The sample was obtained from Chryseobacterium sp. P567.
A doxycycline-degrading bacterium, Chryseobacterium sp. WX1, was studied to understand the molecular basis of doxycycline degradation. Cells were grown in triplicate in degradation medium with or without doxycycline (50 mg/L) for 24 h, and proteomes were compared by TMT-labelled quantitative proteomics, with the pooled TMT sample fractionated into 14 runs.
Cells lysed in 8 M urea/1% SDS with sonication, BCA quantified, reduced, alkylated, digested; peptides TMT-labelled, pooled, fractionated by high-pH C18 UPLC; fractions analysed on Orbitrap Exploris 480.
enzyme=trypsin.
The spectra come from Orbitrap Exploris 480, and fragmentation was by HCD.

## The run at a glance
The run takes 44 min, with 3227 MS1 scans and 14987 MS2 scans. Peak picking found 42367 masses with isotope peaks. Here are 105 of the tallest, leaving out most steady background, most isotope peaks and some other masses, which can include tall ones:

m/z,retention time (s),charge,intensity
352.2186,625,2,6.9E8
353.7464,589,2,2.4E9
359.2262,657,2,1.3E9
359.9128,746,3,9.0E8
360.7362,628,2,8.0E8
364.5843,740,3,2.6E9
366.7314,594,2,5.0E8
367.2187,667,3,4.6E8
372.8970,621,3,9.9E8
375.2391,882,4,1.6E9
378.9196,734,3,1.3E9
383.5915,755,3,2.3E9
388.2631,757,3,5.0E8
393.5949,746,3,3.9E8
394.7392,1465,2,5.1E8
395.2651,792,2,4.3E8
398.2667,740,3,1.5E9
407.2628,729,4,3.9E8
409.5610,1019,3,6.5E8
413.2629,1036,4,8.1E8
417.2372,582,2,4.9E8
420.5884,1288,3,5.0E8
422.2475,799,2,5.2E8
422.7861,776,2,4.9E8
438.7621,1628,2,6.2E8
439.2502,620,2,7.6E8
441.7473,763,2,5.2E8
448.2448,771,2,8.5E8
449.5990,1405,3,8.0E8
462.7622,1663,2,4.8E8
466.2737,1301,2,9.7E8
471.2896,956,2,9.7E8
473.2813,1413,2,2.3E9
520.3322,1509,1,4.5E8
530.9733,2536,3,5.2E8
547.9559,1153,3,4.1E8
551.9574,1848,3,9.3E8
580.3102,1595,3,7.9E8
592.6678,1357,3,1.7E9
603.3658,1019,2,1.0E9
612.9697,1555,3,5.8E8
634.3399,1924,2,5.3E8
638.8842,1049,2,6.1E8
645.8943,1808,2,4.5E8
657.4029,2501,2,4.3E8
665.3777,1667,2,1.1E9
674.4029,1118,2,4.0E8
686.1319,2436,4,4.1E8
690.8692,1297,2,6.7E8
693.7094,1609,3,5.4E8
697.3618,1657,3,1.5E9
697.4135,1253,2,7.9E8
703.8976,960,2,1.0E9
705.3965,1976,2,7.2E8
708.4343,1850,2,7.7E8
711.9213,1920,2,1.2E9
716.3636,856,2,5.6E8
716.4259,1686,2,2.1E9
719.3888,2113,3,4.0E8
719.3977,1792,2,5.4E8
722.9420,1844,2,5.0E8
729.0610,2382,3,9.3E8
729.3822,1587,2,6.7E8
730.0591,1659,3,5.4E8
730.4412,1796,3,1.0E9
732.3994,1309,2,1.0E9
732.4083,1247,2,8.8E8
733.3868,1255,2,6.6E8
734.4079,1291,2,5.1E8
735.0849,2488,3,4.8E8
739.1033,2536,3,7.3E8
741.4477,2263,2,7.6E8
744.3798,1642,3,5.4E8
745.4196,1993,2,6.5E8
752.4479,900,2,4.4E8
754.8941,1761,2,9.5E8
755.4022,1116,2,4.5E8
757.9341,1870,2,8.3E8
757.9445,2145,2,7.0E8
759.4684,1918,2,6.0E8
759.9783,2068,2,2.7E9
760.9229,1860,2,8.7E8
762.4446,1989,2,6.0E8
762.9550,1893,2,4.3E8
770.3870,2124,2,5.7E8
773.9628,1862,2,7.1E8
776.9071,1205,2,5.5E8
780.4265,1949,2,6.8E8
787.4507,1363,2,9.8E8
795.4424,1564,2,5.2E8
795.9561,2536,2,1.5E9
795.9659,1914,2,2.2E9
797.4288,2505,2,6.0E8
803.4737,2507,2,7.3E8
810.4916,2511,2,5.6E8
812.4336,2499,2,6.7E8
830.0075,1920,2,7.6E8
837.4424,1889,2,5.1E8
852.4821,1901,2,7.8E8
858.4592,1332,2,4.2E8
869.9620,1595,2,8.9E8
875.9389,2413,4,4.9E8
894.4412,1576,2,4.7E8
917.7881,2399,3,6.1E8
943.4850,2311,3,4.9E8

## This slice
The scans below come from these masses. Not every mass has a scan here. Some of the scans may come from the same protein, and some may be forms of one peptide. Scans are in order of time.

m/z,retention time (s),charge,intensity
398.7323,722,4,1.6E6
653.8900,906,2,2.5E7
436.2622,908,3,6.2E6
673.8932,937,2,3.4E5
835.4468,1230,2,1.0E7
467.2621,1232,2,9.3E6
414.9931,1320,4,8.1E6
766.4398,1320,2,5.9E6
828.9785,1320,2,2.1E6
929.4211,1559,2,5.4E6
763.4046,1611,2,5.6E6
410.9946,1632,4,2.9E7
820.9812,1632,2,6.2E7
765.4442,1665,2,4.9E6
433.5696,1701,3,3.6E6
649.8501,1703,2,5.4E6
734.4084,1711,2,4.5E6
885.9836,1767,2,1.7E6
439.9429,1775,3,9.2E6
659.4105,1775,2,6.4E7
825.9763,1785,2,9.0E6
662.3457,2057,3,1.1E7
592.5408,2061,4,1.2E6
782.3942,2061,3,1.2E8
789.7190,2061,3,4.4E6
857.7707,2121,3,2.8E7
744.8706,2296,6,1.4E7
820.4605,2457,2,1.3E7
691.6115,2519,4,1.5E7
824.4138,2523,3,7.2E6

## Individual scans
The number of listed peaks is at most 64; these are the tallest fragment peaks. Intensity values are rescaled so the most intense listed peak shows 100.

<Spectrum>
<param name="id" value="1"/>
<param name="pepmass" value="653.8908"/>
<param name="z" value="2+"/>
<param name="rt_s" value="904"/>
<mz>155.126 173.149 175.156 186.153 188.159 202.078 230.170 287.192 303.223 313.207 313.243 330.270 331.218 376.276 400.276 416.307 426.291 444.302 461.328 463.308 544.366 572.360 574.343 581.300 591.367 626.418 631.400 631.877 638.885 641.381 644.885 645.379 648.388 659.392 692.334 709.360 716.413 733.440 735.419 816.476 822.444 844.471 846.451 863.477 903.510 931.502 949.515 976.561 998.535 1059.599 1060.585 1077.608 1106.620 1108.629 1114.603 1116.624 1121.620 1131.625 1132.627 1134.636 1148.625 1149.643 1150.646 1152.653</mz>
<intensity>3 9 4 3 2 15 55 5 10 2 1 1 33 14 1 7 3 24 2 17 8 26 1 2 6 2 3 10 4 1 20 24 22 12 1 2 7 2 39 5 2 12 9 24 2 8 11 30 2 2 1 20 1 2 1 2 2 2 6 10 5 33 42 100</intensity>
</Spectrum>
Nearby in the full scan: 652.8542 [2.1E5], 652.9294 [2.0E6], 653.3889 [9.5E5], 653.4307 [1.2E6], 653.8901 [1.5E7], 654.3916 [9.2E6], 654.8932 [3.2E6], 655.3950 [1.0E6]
Annotated peaks:
ion	m/z
intact tag	230.17
a1	303.22
b1	331.22
y1	376.28
a2	416.31
b2-H2O	426.29
b2	444.30
y2	463.31
a3	544.37
b3	572.36
y3-NH3	574.34
y3	591.37
a4	631.40
b4-H2O	641.38
prec-H2O++	644.89
prec-NH3++	645.38
y4	648.39
b4	659.39
b5	716.41
y5	735.42
a6	816.48
b6	844.47
y6-NH3	846.45
y6	863.48
a7	903.51
b7	931.50
y7	976.56
Call: [+229.1629]-TLQSGQSK[+229.1629]
Est. probability: 99%

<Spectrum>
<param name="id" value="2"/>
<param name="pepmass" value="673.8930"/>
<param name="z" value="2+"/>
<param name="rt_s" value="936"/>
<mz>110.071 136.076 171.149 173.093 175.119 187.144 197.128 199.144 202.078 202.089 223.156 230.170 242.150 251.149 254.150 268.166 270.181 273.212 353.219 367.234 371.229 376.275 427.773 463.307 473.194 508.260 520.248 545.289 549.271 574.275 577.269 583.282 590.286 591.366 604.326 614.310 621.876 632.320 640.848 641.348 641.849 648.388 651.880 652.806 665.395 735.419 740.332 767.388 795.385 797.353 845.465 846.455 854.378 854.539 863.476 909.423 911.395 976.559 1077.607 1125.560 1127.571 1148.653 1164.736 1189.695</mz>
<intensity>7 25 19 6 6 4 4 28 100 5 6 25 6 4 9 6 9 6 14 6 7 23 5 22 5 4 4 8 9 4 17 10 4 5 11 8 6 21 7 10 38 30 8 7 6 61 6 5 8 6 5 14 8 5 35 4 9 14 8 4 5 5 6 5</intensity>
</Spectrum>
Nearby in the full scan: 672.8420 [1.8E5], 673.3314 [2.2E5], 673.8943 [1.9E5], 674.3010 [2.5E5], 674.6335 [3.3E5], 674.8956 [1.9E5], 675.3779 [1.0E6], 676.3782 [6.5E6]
Compared with scan 1, this peptide measures about 40.00 Da heavier. The peaks in common include that scan's y1, y2, y3, y4, y5, y6 and y7. Moved by the same mass: scan 1's b1 to 371.23 (b4 here).
Annotated peaks:
ion	m/z
a2	171.15
b2	199.14
intact tag	230.17
b3	270.18
b4-H2O	353.22
b4	371.23
y1	376.28
y2	463.31
y3	591.37
y4	648.39
y5	735.42
y6-H2O	845.47
y6-NH3	846.46
y6	863.48
y7	976.56
y8	1077.61
y9	1148.65
Call: VVATLQSGQSK[+229.1629]
Est. probability: 99%

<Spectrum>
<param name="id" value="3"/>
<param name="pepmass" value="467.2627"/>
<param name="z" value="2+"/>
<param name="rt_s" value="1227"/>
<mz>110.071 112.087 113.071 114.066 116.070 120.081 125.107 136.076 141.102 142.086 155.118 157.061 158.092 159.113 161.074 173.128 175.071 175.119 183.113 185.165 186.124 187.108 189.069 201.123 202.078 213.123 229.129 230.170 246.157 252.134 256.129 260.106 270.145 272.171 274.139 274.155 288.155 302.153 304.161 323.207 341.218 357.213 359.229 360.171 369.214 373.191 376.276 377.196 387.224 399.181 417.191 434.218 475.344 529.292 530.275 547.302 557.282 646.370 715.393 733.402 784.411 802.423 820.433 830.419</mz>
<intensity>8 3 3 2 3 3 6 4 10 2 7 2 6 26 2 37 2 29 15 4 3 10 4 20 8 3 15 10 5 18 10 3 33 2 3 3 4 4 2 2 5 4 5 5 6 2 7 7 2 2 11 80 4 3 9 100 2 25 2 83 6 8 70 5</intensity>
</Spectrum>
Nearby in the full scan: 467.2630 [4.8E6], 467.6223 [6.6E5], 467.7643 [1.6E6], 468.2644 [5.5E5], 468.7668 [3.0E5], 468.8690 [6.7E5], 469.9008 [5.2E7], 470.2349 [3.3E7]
Annotated peaks:
ion	m/z
imm R-NH3	112.09
SS-H2O internal	157.06
y1-NH3	158.09
SV-CO internal	159.11
GM-CO internal	161.07
a2	173.13
SS internal	175.07
y1	175.12
b2-H2O	183.11
SV internal	187.11
GM internal	189.07
b2	201.12
y2-NH3	229.13
y2	246.16
SSV-H2O internal	256.13
GMA internal	260.11
b3-H2O	270.15
SSV internal	274.14
y5++	274.16
b3	288.16
IGM internal	302.15
SVIG internal	357.21
a4	359.23
y3-NH3	360.17
b4-H2O	369.21
IGMA internal	373.19
y3	377.20
b4	387.22
y4-NH3	417.19
y4	434.22
y5-NH3	530.28
y5	547.30
y6	646.37
y7-H2O	715.39
y7	733.40
y8-H2O	802.42
y8	820.43
Call: LSSVIGMAR
Est. probability: 99%

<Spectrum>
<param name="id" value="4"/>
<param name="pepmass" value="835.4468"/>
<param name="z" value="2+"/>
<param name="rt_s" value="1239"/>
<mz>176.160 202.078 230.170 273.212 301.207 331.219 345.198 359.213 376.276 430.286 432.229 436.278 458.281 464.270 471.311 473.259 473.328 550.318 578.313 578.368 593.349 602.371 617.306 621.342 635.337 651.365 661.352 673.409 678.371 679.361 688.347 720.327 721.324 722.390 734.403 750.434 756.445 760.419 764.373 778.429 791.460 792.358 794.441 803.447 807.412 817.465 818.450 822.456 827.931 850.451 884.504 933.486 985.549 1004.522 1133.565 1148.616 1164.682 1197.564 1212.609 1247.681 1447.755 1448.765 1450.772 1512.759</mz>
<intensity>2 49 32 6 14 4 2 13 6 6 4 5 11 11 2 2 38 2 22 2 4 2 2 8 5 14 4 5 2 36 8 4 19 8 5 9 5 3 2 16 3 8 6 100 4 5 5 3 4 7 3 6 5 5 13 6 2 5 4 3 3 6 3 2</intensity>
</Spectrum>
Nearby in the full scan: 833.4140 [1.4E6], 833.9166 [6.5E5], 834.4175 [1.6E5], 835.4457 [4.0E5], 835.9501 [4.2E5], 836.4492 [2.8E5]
Annotated peaks:
ion	m/z
intact tag	230.17
a1	331.22
b1	359.21
y1	376.28
a2	430.29
b2	458.28
y2	473.33
a3	593.35
y3	602.37
b3	621.34
y4	673.41
b4	722.39
y5-CH4SO	756.45
prec-CH4SO++	803.45
a5	822.46
b5	850.45
y6-CH4SO	884.50
b6-CH4SO	933.49
y7-CH4SO	985.55
b7-CH4SO	1004.52
b8-CH4SO	1133.57
y8-CH4SO	1148.62
b8	1197.56
y8	1212.61
y9-CH4SO	1247.68
Call: [+229.1629]-EVYTQM[+15.9949]AEPK[+229.1629]
Est. probability: 99%

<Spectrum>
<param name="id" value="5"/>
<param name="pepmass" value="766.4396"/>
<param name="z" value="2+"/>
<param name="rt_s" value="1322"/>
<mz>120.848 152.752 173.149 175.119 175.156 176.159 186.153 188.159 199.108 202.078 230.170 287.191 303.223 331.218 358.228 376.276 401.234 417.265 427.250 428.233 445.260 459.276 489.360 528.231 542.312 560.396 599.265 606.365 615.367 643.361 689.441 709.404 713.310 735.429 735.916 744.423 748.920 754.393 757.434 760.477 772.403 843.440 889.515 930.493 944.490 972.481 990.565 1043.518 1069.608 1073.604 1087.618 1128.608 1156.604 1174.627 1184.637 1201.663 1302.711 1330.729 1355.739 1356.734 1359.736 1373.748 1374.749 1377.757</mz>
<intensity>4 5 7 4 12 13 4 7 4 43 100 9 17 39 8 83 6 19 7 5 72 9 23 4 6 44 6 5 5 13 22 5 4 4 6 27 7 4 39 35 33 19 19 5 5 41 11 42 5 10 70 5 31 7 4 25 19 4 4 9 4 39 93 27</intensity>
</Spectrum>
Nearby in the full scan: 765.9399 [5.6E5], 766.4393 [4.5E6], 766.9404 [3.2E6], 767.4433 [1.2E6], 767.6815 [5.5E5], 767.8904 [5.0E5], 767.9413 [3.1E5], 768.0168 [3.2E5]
Annotated peaks:
ion	m/z
PT internal	199.11
intact tag	230.17
a1	303.22
b1	331.22
y1	376.28
a2	417.27
b2-H2O	427.25
b2-NH3	428.23
b2	445.26
y2	489.36
PTEAE internal	528.23
b3	542.31
y3	560.40
PTEAEA internal	599.27
a4	615.37
b4	643.36
y4	689.44
b5-H2O	754.39
prec-H2O++	757.43
y5	760.48
b5	772.40
b6	843.44
y6	889.52
a7	944.49
b7	972.48
y7	990.57
b8	1043.52
y8-H2O	1069.61
y8	1087.62
a9	1128.61
b9	1156.60
y9-NH3	1184.64
y9	1201.66
Call: [+229.1629]-TNPTEAEAIK[+229.1629]
Est. probability: 99%

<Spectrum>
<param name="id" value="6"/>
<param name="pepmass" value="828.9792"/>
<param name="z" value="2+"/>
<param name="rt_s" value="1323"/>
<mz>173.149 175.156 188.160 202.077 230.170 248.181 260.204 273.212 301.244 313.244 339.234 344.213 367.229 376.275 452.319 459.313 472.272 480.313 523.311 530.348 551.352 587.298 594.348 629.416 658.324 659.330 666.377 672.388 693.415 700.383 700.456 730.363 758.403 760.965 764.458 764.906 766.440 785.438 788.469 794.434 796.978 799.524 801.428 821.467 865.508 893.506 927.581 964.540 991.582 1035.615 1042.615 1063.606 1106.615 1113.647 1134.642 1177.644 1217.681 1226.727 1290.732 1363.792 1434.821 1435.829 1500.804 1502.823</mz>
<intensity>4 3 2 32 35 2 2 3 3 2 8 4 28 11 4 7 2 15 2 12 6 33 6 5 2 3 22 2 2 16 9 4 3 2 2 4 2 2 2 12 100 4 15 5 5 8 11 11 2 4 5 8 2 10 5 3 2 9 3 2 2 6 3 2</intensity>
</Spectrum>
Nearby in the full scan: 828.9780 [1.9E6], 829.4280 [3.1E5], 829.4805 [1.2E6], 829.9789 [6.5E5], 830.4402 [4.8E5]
Annotated peaks:
ion	m/z
intact tag	230.17
a1	339.23
b1	367.23
y1	376.28
a2	452.32
y2-CH4SO	459.31
b2	480.31
y2	523.31
y3-CH4SO	530.35
b3	551.35
y3	594.35
y4-CH4SO	629.42
b4	666.38
y4	693.42
y5-CH4SO	700.46
y5	764.46
a5	766.44
b5	794.43
prec-CH4SO++	796.98
y6-CH4SO	799.52
a6	865.51
b6	893.51
y7-CH4SO	927.58
b7	964.54
y7	991.58
a8	1035.62
y8-CH4SO	1042.62
b8	1063.61
y8	1106.62
y9-CH4SO	1113.65
b9	1134.64
y9	1177.64
b10-CH4SO	1217.68
y10-CH4SO	1226.73
y10	1290.73
Call: [+229.1629]-HIADQVAVAM[+15.9949]K[+229.1629]
Est. probability: 99%

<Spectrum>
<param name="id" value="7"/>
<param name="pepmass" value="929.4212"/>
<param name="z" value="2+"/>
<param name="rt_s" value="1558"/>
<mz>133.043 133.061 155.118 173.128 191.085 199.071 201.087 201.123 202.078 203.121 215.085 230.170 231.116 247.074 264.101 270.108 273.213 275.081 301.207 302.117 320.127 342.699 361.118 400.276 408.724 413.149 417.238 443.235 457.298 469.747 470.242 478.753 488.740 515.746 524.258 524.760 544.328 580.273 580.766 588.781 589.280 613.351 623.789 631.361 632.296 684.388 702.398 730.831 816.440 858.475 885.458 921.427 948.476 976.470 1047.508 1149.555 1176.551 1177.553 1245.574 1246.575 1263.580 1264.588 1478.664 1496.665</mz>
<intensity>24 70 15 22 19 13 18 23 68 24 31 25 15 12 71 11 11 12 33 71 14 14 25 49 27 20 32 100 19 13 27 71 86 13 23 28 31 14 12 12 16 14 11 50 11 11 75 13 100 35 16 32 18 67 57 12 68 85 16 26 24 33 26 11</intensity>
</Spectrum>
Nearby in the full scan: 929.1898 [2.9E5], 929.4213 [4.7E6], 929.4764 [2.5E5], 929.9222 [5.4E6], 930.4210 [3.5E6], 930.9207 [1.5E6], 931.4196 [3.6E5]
Annotated peaks:
ion	m/z
imm C(cam)	133.04
y1	133.06
TV-CO internal	173.13
AE internal	201.09
TV internal	201.12
VM-CO internal	203.12
intact tag	230.17
VM internal	231.12
y2-NH3	247.07
y2	264.10
a1	273.21
NC[+57.0215] internal	275.08
b1	301.21
SMT-H2O internal	302.12
SMT internal	320.13
C[+57.0215]AE internal	361.12
b2	400.28
b3	457.30
b4	544.33
b5-H2O	613.35
b5	631.36
b6-H2O	684.39
b6	702.40
b7	816.44
a8	948.48
b8	976.47
b9	1047.51
b10	1176.55
b10 M+1	1177.55
b11-H2O	1245.57
b11	1263.58
b11 M+1	1264.59
Call: [+229.1629]-AVGSSANC[+57.0215]AESMTVMN
Est. probability: 99%

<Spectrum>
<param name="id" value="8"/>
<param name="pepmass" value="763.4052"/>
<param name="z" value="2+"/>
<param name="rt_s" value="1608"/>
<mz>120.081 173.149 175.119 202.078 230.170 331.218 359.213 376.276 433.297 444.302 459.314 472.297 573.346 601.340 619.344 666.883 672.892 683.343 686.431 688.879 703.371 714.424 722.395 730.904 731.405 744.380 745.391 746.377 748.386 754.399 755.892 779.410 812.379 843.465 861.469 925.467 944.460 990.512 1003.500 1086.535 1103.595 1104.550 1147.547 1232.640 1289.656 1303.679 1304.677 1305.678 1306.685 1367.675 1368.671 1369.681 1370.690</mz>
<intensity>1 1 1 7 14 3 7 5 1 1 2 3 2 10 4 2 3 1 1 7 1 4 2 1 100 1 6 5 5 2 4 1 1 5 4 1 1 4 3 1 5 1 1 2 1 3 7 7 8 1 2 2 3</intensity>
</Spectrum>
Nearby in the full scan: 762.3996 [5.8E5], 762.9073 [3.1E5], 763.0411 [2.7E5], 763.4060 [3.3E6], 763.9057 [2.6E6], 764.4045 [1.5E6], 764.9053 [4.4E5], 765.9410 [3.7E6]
Annotated peaks:
ion	m/z
intact tag	230.17
a1	331.22
b1	359.21
y1	376.28
a2	444.30
y2-CH4SO	459.31
b2	472.30
a3	573.35
b3	601.34
y3-CH4SO	619.34
y3	683.34
a4	686.43
b4	714.42
prec-CH4SO++	731.41
y4-CH4SO	748.39
prec-H2O++	754.40
y4	812.38
b5	843.47
y5-CH4SO	861.47
y5	925.47
y6-CH4SO	990.51
b6	1003.50
b7-CH4SO	1086.54
y7-CH4SO	1103.60
Call: [+229.1629]-ELEIEC[+57.0215]M[+15.9949]K[+229.1629]
Est. probability: 99%

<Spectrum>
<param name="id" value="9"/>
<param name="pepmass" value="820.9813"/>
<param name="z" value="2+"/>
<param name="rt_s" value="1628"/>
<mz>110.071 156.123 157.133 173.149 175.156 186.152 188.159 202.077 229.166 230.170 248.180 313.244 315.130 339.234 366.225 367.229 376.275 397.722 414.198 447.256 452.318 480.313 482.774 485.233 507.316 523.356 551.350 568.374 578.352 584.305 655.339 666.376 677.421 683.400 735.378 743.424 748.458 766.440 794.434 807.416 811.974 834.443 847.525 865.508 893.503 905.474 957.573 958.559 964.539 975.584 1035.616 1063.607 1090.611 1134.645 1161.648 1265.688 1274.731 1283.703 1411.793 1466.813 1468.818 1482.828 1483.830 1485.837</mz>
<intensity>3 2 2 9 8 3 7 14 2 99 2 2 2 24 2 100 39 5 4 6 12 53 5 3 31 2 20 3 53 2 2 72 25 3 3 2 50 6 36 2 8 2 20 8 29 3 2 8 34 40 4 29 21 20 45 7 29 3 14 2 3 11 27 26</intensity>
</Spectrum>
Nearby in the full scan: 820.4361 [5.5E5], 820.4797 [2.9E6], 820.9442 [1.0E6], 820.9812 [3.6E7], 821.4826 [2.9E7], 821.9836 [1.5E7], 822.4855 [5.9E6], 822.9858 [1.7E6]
Relative to scan 6, this peptide measures about 16.00 Da lighter. Shared peaks include scan 6's b3, b4, b5, b6, b7, b8, b9 and y1. Shifted by that mass: that scan's y2 to 507.32, y3 to 578.35, y4 to 677.42, y5 to 748.46, y7 to 975.58.
Annotated peaks:
ion	m/z
imm H	110.07
intact tag	230.17
ADQ internal	315.13
a1	339.23
b1	367.23
y1	376.28
b5++	397.72
ADQV internal	414.20
b6++	447.26
a2	452.32
b2	480.31
b7++	482.77
y2	507.32
a3	523.36
b3	551.35
y3	578.35
b4	666.38
y4	677.42
y5	748.46
a5	766.44
b5	794.43
prec-H2O++	811.97
y6	847.53
a6	865.51
b6	893.50
y7-NH3	958.56
b7	964.54
y7	975.58
a8	1035.62
b8	1063.61
y8	1090.61
b9	1134.65
y9	1161.65
b10	1265.69
y10	1274.73
Call: [+229.1629]-HIADQVAVAMK[+229.1629]
Est. probability: 99%

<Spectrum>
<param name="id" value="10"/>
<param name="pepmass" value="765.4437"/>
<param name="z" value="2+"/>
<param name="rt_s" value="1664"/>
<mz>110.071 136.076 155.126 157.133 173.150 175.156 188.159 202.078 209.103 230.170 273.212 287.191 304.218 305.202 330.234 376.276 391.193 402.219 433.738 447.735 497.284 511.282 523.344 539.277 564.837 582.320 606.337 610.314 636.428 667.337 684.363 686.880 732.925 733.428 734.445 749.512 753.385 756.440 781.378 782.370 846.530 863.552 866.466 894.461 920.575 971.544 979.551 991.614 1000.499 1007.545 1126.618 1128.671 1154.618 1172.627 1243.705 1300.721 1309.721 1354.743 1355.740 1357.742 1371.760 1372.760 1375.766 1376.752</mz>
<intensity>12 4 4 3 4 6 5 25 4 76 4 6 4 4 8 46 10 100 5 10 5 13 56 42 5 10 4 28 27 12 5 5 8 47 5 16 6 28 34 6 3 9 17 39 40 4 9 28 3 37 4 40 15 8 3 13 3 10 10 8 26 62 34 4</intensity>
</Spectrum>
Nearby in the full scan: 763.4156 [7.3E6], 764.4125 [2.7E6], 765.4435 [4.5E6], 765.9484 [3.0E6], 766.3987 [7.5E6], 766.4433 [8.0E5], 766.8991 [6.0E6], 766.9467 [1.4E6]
Annotated peaks:
ion	m/z
imm H	110.07
HA internal	209.10
intact tag	230.17
b1	287.19
y1	376.28
b6++	391.19
b2	402.22
b7++	447.74
a3	511.28
y2	523.34
b3	539.28
y8++	564.84
a4	582.32
b4	610.31
y3	636.43
b5	667.34
y4	749.51
a6	753.39
prec-H2O++	756.44
b6	781.38
y5-NH3	846.53
y5	863.55
a7	866.47
b7	894.46
y6	920.58
a8	979.55
y7	991.61
b8	1007.55
a9	1126.62
y8	1128.67
b9	1154.62
y9	1243.71
Call: [+229.1629]-GDHAGNLIFK[+229.1629]
Est. probability: 99%

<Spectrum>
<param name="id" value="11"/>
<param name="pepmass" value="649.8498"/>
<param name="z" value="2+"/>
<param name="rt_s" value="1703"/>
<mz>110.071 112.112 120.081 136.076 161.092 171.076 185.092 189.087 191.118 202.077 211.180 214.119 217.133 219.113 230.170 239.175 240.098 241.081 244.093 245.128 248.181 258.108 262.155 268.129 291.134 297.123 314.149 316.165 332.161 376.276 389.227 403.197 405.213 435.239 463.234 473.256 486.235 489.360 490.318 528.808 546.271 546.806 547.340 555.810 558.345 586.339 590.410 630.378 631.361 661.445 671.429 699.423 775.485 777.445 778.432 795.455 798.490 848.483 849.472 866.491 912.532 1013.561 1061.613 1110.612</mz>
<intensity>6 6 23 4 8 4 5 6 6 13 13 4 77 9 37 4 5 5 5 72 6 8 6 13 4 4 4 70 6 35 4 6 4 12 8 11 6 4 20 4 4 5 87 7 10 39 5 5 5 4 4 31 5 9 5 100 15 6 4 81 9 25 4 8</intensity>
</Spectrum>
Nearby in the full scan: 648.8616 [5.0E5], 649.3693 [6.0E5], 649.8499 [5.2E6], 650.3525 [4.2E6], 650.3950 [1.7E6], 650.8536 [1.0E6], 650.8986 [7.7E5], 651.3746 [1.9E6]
Annotated peaks:
ion	m/z
imm F	120.08
a2	161.09
b2-H2O	171.08
SP internal	185.09
b2	189.09
FA-CO internal	191.12
PF-CO internal	217.13
FA internal	219.11
intact tag	230.17
PF internal	245.13
b3-H2O	268.13
SPF-H2O internal	314.15
PFA internal	316.17
SPF internal	332.16
y1	376.28
y5-H2O++	389.23
SPFA internal	403.20
PFAF internal	463.23
b5-H2O	486.24
y2	490.32
y8-H2O++	546.81
y3	547.34
y8++	555.81
y4-H2O	630.38
y4-NH3	631.36
y5-H2O	777.45
y5-NH3	778.43
y5	795.46
y6-H2O	848.48
y6-NH3	849.47
y6	866.49
y7	1013.56
y8	1110.61
Call: TSPFAFTGNK[+229.1629]
Est. probability: 99%

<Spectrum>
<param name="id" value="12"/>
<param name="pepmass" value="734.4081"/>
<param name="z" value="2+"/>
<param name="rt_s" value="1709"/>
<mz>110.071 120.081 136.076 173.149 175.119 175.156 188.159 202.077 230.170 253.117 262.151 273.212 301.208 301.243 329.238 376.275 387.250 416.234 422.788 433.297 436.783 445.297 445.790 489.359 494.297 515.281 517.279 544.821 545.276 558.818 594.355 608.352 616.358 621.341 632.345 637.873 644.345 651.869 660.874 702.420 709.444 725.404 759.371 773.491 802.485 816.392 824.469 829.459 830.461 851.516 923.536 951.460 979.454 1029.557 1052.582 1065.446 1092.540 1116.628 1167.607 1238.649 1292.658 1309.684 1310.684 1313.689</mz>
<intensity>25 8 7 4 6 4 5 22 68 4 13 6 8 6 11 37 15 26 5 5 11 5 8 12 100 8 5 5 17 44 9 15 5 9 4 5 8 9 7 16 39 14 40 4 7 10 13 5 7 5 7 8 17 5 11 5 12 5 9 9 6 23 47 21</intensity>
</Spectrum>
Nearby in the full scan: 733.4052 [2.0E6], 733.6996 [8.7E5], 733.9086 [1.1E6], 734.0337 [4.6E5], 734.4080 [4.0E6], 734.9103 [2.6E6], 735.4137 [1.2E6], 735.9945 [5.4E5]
Annotated peaks:
ion	m/z
imm Y	136.08
intact tag	230.17
a1	273.21
b1	301.21
y1	376.28
b2	416.23
y2	489.36
a3	517.28
b3	545.28
b4	644.35
y4	709.44
prec-H2O++	725.40
b5	759.37
b6	816.39
y5	824.47
y6	923.54
a7	951.46
b7	979.45
y7	1052.58
b8	1092.54
y8	1167.61
Call: [+229.1629]-ADEVDGYLK[+229.1629]
Est. probability: 99%

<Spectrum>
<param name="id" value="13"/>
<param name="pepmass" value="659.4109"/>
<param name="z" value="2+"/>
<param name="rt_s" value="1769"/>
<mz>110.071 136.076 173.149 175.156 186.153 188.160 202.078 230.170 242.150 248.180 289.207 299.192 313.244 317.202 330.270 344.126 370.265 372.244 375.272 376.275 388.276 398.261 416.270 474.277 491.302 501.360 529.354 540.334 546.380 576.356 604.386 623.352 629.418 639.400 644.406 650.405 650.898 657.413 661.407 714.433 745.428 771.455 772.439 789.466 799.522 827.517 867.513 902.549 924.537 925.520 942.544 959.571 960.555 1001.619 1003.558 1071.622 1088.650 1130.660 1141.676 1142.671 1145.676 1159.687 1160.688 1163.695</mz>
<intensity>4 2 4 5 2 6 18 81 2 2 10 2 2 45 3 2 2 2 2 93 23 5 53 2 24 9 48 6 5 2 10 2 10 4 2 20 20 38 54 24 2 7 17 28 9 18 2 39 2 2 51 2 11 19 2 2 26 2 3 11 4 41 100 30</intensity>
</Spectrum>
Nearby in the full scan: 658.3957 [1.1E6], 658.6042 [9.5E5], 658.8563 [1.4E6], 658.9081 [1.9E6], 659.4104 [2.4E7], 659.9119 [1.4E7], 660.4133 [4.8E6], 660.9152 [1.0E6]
Annotated peaks:
ion	m/z
intact tag	230.17
LQ internal	242.15
a1	289.21
b1	317.20
y1	376.28
a2	388.28
b2-H2O	398.26
b2	416.27
y2-NH3	474.28
y2	491.30
a3	501.36
b3	529.35
y3	604.39
a4	629.42
b4-H2O	639.40
prec-H2O++	650.41
prec-NH3++	650.90
b4	657.41
y4	661.41
b5	714.43
y5-H2O	771.46
y5-NH3	772.44
y5	789.47
a6	799.52
b6	827.52
y6	902.55
b7-H2O	924.54
b7-NH3	925.52
b7	942.54
y7	1001.62
Call: [+229.1629]-SVLQGIDK[+229.1629]
Est. probability: 99%

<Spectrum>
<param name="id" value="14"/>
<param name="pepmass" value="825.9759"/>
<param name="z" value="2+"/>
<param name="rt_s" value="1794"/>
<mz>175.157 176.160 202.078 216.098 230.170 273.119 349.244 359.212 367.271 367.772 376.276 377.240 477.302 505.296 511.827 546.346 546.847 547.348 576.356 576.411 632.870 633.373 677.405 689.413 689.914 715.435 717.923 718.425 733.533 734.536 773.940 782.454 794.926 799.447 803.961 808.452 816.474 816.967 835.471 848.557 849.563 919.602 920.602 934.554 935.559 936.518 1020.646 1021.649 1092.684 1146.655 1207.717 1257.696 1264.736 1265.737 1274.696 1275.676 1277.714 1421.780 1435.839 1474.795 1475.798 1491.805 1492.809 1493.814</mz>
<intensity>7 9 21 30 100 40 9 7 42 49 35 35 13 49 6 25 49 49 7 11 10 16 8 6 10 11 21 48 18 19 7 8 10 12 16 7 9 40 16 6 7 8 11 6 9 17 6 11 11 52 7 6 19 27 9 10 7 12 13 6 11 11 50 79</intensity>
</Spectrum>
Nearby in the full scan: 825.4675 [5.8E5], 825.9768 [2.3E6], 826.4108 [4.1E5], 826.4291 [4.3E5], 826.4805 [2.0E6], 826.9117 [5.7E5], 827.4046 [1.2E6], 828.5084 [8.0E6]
Annotated peaks:
ion	m/z
intact tag	230.17
a1	349.24
y1	376.28
b1	377.24
a2	477.30
b2	505.30
y3	576.36
y4	677.41
b4	715.44
b5-NH3	799.45
b5	816.47
prec-H2O++	816.97
y6	835.47
y7	936.52
y10-NH3	1257.70
y10	1274.70
b10	1275.68
Call: [+229.1629]-FQPLTGTTAEK[+229.1629]
Est. probability: 99%

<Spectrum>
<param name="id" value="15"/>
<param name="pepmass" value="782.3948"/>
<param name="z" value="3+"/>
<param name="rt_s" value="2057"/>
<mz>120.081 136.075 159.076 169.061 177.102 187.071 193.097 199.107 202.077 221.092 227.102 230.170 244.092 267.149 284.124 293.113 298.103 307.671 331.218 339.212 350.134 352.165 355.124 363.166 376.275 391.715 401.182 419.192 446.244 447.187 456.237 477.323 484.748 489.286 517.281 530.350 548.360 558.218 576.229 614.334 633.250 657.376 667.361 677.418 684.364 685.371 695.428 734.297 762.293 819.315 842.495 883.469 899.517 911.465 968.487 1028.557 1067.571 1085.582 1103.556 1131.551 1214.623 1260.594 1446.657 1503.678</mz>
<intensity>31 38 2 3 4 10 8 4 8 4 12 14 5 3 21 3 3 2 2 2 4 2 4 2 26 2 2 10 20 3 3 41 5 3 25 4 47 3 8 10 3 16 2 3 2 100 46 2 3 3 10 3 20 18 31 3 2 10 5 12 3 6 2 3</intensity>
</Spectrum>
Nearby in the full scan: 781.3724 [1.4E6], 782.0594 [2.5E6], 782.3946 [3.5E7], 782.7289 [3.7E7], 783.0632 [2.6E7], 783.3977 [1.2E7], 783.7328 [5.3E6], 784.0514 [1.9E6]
Annotated peaks:
ion	m/z
imm F	120.08
imm Y	136.08
DA-CO internal	159.08
DA internal	187.07
GY-CO internal	193.10
PE-CO internal	199.11
GY internal	221.09
PE internal	227.10
intact tag	230.17
GEG internal	244.09
DAP internal	284.12
YE internal	293.11
b1	331.22
y4-H2O++	339.21
EGY internal	350.13
GFF internal	352.17
y1	376.28
b2	446.24
PEGY internal	447.19
y2	477.32
a3	489.29
b3	517.28
y3-H2O	530.35
y3	548.36
PEGYE internal	576.23
b4	614.33
PEGYEG internal	633.25
a5	657.38
b5-H2O	667.36
y4-H2O	677.42
b5	685.37
y4	695.43
y5	842.50
a7	883.47
y6	899.52
b7	911.47
b8	968.49
y7	1028.56
y8-H2O	1067.57
y8	1085.58
a9	1103.56
b9	1131.55
y9	1214.62
b10	1260.59
b12	1446.66
b13	1503.68
Call: [+229.1629]-TDAPAPEGYEGEGFFATK[+229.1629]
Est. probability: 99%

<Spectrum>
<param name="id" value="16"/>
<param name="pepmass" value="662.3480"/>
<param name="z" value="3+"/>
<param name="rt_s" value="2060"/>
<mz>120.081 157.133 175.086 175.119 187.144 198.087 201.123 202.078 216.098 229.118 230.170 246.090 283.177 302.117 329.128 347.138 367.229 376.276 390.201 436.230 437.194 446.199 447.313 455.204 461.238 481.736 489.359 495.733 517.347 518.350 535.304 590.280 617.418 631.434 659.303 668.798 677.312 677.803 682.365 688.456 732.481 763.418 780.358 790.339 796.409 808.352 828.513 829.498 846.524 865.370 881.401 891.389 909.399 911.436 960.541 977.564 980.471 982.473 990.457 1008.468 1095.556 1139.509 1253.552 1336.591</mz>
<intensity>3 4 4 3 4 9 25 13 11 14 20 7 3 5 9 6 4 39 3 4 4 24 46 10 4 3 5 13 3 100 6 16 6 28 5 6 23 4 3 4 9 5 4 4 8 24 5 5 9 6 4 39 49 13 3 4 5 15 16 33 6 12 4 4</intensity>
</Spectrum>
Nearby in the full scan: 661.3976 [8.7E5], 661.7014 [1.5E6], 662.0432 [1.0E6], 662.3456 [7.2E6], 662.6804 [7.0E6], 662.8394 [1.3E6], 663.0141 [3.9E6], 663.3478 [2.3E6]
Annotated peaks:
ion	m/z
NT-H2O internal	198.09
TV internal	201.12
NT internal	216.10
intact tag	230.17
MN internal	246.09
MNT-H2O internal	329.13
MNT internal	347.14
y1	376.28
b1	390.20
y2	447.31
b2	461.24
y3	518.35
b3	590.28
y4	631.43
b4-H2O	659.30
b4	677.31
y5	732.48
a5	780.36
b5-H2O	790.34
b5	808.35
y6-H2O	828.51
y6-NH3	829.50
y6	846.52
a6	881.40
b6-H2O	891.39
b6	909.40
y7-NH3	960.54
y7	977.56
a7	980.47
b7-H2O	990.46
b7	1008.47
b8	1139.51
b9	1253.55
b10-H2O	1336.59
Call: [+229.1629]-C[+57.0215]AESMTVMNTIAAK[+229.1629]
Est. probability: 99%

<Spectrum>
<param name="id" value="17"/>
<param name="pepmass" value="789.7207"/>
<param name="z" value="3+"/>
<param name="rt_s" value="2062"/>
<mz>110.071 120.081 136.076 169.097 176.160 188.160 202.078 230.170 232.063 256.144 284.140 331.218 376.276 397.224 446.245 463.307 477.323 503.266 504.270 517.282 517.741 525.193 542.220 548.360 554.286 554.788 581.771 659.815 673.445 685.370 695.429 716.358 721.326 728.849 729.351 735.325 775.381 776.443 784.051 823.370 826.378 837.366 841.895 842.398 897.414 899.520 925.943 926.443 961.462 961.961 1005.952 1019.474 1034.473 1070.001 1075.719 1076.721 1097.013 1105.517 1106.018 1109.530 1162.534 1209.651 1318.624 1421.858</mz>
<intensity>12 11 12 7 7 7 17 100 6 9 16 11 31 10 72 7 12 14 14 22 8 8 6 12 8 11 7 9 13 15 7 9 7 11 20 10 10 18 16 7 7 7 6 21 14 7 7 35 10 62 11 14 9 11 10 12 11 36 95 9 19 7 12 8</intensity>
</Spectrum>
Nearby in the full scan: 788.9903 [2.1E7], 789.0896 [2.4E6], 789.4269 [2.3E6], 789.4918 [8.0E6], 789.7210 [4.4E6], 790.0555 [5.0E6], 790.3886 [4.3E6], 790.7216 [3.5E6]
Compared with scan 15, the neutral mass is about 21.98 Da heavier. Shared peaks include that scan's b2, b3, b5, y1, y2, y3, y4 and y6.
Annotated peaks:
ion	m/z
imm F	120.08
imm Y	136.08
intact tag	230.17
b1	331.22
y1	376.28
b2	446.25
y2	477.32
b3	517.28
y3	548.36
y8++	554.29
y8++ M+1	554.79
b5	685.37
y4	695.43
y11++	728.85
prec-NH3+++	784.05
y13++	841.90
y6	899.52
y15++	925.94
y16++	961.46
Call: [+229.1629]-TDAPAPEGYEGEGFFATK[+229.1629] and a sodium ion in place of a proton (+21.982 Da), position not fixed by the fragments
Est. probability: 90%

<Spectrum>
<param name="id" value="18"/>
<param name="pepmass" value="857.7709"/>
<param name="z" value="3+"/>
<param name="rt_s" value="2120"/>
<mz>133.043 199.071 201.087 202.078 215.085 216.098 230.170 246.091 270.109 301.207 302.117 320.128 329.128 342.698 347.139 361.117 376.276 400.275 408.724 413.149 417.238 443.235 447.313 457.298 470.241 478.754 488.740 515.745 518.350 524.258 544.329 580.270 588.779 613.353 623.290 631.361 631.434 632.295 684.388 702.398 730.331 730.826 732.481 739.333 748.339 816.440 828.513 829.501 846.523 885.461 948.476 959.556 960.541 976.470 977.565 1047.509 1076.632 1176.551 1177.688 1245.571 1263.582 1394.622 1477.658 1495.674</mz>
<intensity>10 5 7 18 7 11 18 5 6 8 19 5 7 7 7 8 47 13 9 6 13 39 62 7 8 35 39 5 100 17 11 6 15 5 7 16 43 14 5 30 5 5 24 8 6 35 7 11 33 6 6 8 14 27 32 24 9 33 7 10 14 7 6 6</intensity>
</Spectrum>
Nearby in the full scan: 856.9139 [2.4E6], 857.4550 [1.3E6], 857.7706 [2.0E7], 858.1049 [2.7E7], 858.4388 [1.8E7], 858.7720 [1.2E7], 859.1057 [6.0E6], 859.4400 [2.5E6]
Relative to scan 16, the neutral mass is about 586.27 Da heavier. Recurring here: scan 16's y1, y2, y3, y4, y5, y6 and y7. Moved by the same mass: that scan's b1 to 976.47 (b8 here), b2 to 1047.51 (b9 here), b3 to 1176.55 (b10 here), b4 to 1263.58 (b11 here), b5 to 1394.62 (b12 here).
Annotated peaks:
ion	m/z
imm C(cam)	133.04
AE internal	201.09
NT internal	216.10
intact tag	230.17
MN internal	246.09
b1	301.21
SMT-H2O internal	302.12
SMT internal	320.13
MNT-H2O internal	329.13
MNT internal	347.14
C[+57.0215]AE internal	361.12
y1	376.28
b2	400.28
y2	447.31
b3	457.30
y3	518.35
b4	544.33
b5-H2O	613.35
b5	631.36
y4	631.43
b6-H2O	684.39
b6	702.40
y5	732.48
b7	816.44
y6-H2O	828.51
y6-NH3	829.50
y6	846.52
a8	948.48
y7-H2O	959.56
y7-NH3	960.54
b8	976.47
y7	977.57
b9	1047.51
y8	1076.63
b10	1176.55
y9	1177.69
b11-H2O	1245.57
b11	1263.58
b12	1394.62
b13-H2O	1477.66
b13	1495.67
Call: [+229.1629]-AVGSSANC[+57.0215]AESMTVMNTIAAK[+229.1629]
Est. probability: 99%

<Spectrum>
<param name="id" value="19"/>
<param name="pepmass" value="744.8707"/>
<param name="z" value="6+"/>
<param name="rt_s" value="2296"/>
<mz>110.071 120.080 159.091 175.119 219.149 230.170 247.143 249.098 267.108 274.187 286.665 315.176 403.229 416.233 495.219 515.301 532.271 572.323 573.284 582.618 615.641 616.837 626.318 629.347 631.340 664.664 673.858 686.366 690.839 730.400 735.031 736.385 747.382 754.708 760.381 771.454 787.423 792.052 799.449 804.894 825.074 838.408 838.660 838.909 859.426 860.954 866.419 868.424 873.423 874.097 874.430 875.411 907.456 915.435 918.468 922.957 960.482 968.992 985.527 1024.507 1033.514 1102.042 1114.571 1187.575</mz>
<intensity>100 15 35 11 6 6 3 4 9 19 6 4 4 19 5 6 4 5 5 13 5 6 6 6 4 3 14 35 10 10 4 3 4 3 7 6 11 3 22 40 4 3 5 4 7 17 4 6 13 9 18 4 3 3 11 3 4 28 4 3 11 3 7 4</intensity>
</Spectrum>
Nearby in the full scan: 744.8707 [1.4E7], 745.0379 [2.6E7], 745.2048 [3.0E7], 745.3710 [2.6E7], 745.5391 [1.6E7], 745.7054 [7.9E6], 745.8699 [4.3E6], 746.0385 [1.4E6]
Annotated peaks:
ion	m/z
imm H	110.07
imm F	120.08
imm W	159.09
y1	175.12
VF-CO internal	219.15
intact tag	230.17
VF internal	247.14
EH-H2O internal	249.10
EH internal	267.11
y2	274.19
y3	403.23
b2	416.23
HELD internal	495.22
b3	515.30
y4	532.27
b4	572.32
b14+++	582.62
b15+++	615.64
b10++	626.32
b5	629.35
y5	631.34
b16+++	664.66
b6	686.37
b11++	690.84
y16+++	735.03
b12++	747.38
b19+++	754.71
y6	760.38
a7	771.45
y18+++	792.05
b7	799.45
b13++	804.89
y19+++	825.07
b14++	873.42
y20+++	874.10
y20+++ M+1	874.43
b15++	922.96
y14-NH3++	960.48
y14++	968.99
b8	985.53
y15-H2O++	1024.51
y15++	1033.51
y16++	1102.04
b9	1114.57
y18++	1187.58
Call: [+229.1629]-ADVGGGLWEHELDHVFVGNHESDFNLNK[+229.1629]EEVEEVR
Est. probability: 99%

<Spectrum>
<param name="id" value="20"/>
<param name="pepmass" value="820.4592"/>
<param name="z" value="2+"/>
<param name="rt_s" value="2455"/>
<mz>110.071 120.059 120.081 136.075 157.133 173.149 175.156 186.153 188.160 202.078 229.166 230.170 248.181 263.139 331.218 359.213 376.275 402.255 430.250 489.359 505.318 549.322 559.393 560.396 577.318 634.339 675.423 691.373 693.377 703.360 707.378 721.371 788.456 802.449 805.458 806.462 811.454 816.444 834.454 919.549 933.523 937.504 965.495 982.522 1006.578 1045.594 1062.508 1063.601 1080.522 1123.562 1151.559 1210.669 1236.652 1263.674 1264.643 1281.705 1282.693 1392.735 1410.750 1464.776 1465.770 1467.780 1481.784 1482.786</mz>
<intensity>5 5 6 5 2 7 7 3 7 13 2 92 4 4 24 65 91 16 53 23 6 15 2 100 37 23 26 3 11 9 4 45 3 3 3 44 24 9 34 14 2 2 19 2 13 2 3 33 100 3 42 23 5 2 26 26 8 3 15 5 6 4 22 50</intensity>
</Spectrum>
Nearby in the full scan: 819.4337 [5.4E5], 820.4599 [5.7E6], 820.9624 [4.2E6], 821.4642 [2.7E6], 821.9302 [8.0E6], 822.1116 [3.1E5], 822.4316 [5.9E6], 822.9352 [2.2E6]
Annotated peaks:
ion	m/z
imm F	120.08
intact tag	230.17
a1	331.22
b1	359.21
y1	376.28
a2	402.26
b2	430.25
y2	489.36
a3	549.32
y3	560.40
b3	577.32
b4	634.34
y4	675.42
a5	693.38
b5-H2O	703.36
b5	721.37
y5-H2O	788.46
y5	806.46
prec-H2O++	811.45
b6-H2O	816.44
b6	834.45
y6	919.55
a7	937.50
b7	965.50
y7	1006.58
y8-H2O	1045.59
b8-H2O	1062.51
y8	1063.60
b8	1080.52
a9	1123.56
b9	1151.56
y9	1210.67
a10	1236.65
b10	1264.64
y10	1281.71
Call: [+229.1629]-EAFGSIMDAIK[+229.1629]
Est. probability: 99%

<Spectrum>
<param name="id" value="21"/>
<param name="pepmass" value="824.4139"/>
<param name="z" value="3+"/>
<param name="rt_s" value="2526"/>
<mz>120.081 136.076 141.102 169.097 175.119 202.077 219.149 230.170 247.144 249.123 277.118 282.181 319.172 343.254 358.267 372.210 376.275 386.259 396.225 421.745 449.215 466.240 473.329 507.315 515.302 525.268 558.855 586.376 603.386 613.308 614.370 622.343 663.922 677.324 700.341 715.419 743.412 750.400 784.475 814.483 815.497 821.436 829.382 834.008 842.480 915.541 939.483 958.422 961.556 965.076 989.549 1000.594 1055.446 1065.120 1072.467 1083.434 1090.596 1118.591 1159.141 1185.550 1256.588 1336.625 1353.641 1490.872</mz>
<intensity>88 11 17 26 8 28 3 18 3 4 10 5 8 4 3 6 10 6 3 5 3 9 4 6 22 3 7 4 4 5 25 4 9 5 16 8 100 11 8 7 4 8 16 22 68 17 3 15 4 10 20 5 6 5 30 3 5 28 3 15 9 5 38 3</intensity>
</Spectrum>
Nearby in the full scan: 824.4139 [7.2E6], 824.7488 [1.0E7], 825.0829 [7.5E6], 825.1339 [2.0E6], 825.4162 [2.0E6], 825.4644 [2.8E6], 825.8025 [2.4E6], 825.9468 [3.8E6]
Annotated peaks:
ion	m/z
imm F	120.08
PA-CO internal	141.10
PA internal	169.10
y1	175.12
VF-CO internal	219.15
intact tag	230.17
VF internal	247.14
FE-CO internal	249.12
FE internal	277.12
PAL internal	282.18
y3	319.17
a2	358.27
b2	386.26
PALN internal	396.23
y4-NH3	449.22
y4	466.24
b3	515.30
PALNE internal	525.27
a4	586.38
y5	613.31
b4	614.37
y12++	677.32
y6	700.34
a5	715.42
b5	743.41
a6	814.48
y7	829.38
b6	842.48
y8	958.42
a7	961.56
b7	989.55
y9-NH3	1055.45
y9	1072.47
a8	1090.60
b8	1118.59
y10	1185.55
y11	1256.59
y12-NH3	1336.63
y12	1353.64
Call: [+229.1629]-GVEVEVFEPALNEESFFGSR
Est. probability: 99%

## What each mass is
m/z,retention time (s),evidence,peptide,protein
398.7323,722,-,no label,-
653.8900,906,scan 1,[+229.1629]-TLQSGQSK[+229.1629],DUF4295 domain-containing protein (A0A411DK50)
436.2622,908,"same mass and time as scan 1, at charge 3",[+229.1629]-TLQSGQSK[+229.1629],DUF4295 domain-containing protein (A0A411DK50)
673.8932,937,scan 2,VVATLQSGQSK[+229.1629],DUF4295 domain-containing protein (A0A411DK50)
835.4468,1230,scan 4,[+229.1629]-EVYTQM[+15.9949]AEPK[+229.1629],nuoB
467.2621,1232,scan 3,LSSVIGMAR,nuoB
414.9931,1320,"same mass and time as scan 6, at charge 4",[+229.1629]-HIADQVAVAM[+15.9949]K[+229.1629],Glutamine synthetase type III (A0A411DRI2)
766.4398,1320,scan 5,[+229.1629]-TNPTEAEAIK[+229.1629],UDP-glucose 6-dehydrogenase (A0A411DQY8)
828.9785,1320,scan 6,[+229.1629]-HIADQVAVAM[+15.9949]K[+229.1629],Glutamine synthetase type III (A0A411DRI2)
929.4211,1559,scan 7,[+229.1629]-AVGSSANC[+57.0215]AESMTVMN,Glutamine synthetase type III (A0A411DRI2)
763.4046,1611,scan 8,[+229.1629]-ELEIEC[+57.0215]M[+15.9949]K[+229.1629],Glutamine synthetase type III (A0A411DRI2)
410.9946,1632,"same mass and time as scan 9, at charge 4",[+229.1629]-HIADQVAVAMK[+229.1629],Glutamine synthetase type III (A0A411DRI2)
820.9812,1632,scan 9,[+229.1629]-HIADQVAVAMK[+229.1629],Glutamine synthetase type III (A0A411DRI2)
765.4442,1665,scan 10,[+229.1629]-GDHAGNLIFK[+229.1629],CoA transferase subunit A (A0A411DLU1)
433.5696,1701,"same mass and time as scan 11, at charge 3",TSPFAFTGNK[+229.1629],Glutamine synthetase type III (A0A411DRI2)
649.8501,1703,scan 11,TSPFAFTGNK[+229.1629],Glutamine synthetase type III (A0A411DRI2)
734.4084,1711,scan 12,[+229.1629]-ADEVDGYLK[+229.1629],DUF4295 domain-containing protein (A0A411DK50)
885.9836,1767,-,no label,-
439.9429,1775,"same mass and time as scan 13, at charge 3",[+229.1629]-SVLQGIDK[+229.1629],nuoB
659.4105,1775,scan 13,[+229.1629]-SVLQGIDK[+229.1629],nuoB
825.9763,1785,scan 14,[+229.1629]-FQPLTGTTAEK[+229.1629],Glutamine synthetase type III (A0A411DRI2)
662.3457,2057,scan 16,[+229.1629]-C[+57.0215]AESMTVMNTIAAK[+229.1629],Glutamine synthetase type III (A0A411DRI2)
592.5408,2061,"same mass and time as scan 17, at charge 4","[+229.1629]-TDAPAPEGYEGEGFFATK[+229.1629] plus a sodium ion in place of a proton (+21.982 Da), site not determined",nuoB
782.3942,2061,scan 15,[+229.1629]-TDAPAPEGYEGEGFFATK[+229.1629],nuoB
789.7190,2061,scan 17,"[+229.1629]-TDAPAPEGYEGEGFFATK[+229.1629] and a sodium ion in place of a proton (+21.982 Da), position not fixed by the fragments",nuoB
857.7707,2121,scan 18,[+229.1629]-AVGSSANC[+57.0215]AESMTVMNTIAAK[+229.1629],Glutamine synthetase type III (A0A411DRI2)
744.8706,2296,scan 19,[+229.1629]-ADVGGGLWEHELDHVFVGNHESDFNLNK[+229.1629]EEVEEVR,Isopentenyl-diphosphate delta-isomerase (A0AAD0YZT2)
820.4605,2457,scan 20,[+229.1629]-EAFGSIMDAIK[+229.1629],Glutamine synthetase type III (A0A411DRI2)
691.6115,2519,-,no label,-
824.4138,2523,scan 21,[+229.1629]-GVEVEVFEPALNEESFFGSR,UDP-glucose 6-dehydrogenase (A0A411DQY8)

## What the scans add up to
- Scans 1, 2 and 12: 3 peptides of DUF4295 domain-containing protein (EU348_05880, A0A411DK50, Chryseobacterium indologenes). These scans cover residues 5-15 and 41-49 of its 50 residues.
- Scans 3, 4, 13, 15 and 17: 4 peptides of NADH-quinone oxidoreductase subunit B (nuoB, A0A0N0ZV60, Chryseobacterium indologenes). These scans cover residues 10-36, 98-107 and 126-133 of its 186 residues.
- Scans 5 and 21: 2 peptides of UDP-glucose 6-dehydrogenase (EU348_16745, A0A411DQY8, Chryseobacterium indologenes). These scans cover residues 188-197 and 329-348 of its 388 residues.
- Scans 6, 7, 8, 9, 11, 14, 16, 18 and 20: 8 peptides of Glutamine synthetase type III (EU348_18090, A0A411DRI2, Chryseobacterium indologenes). These scans cover residues 50-60, 68-78, 93-103, 270-277, 463-472 and 477-497 of its 731 residues.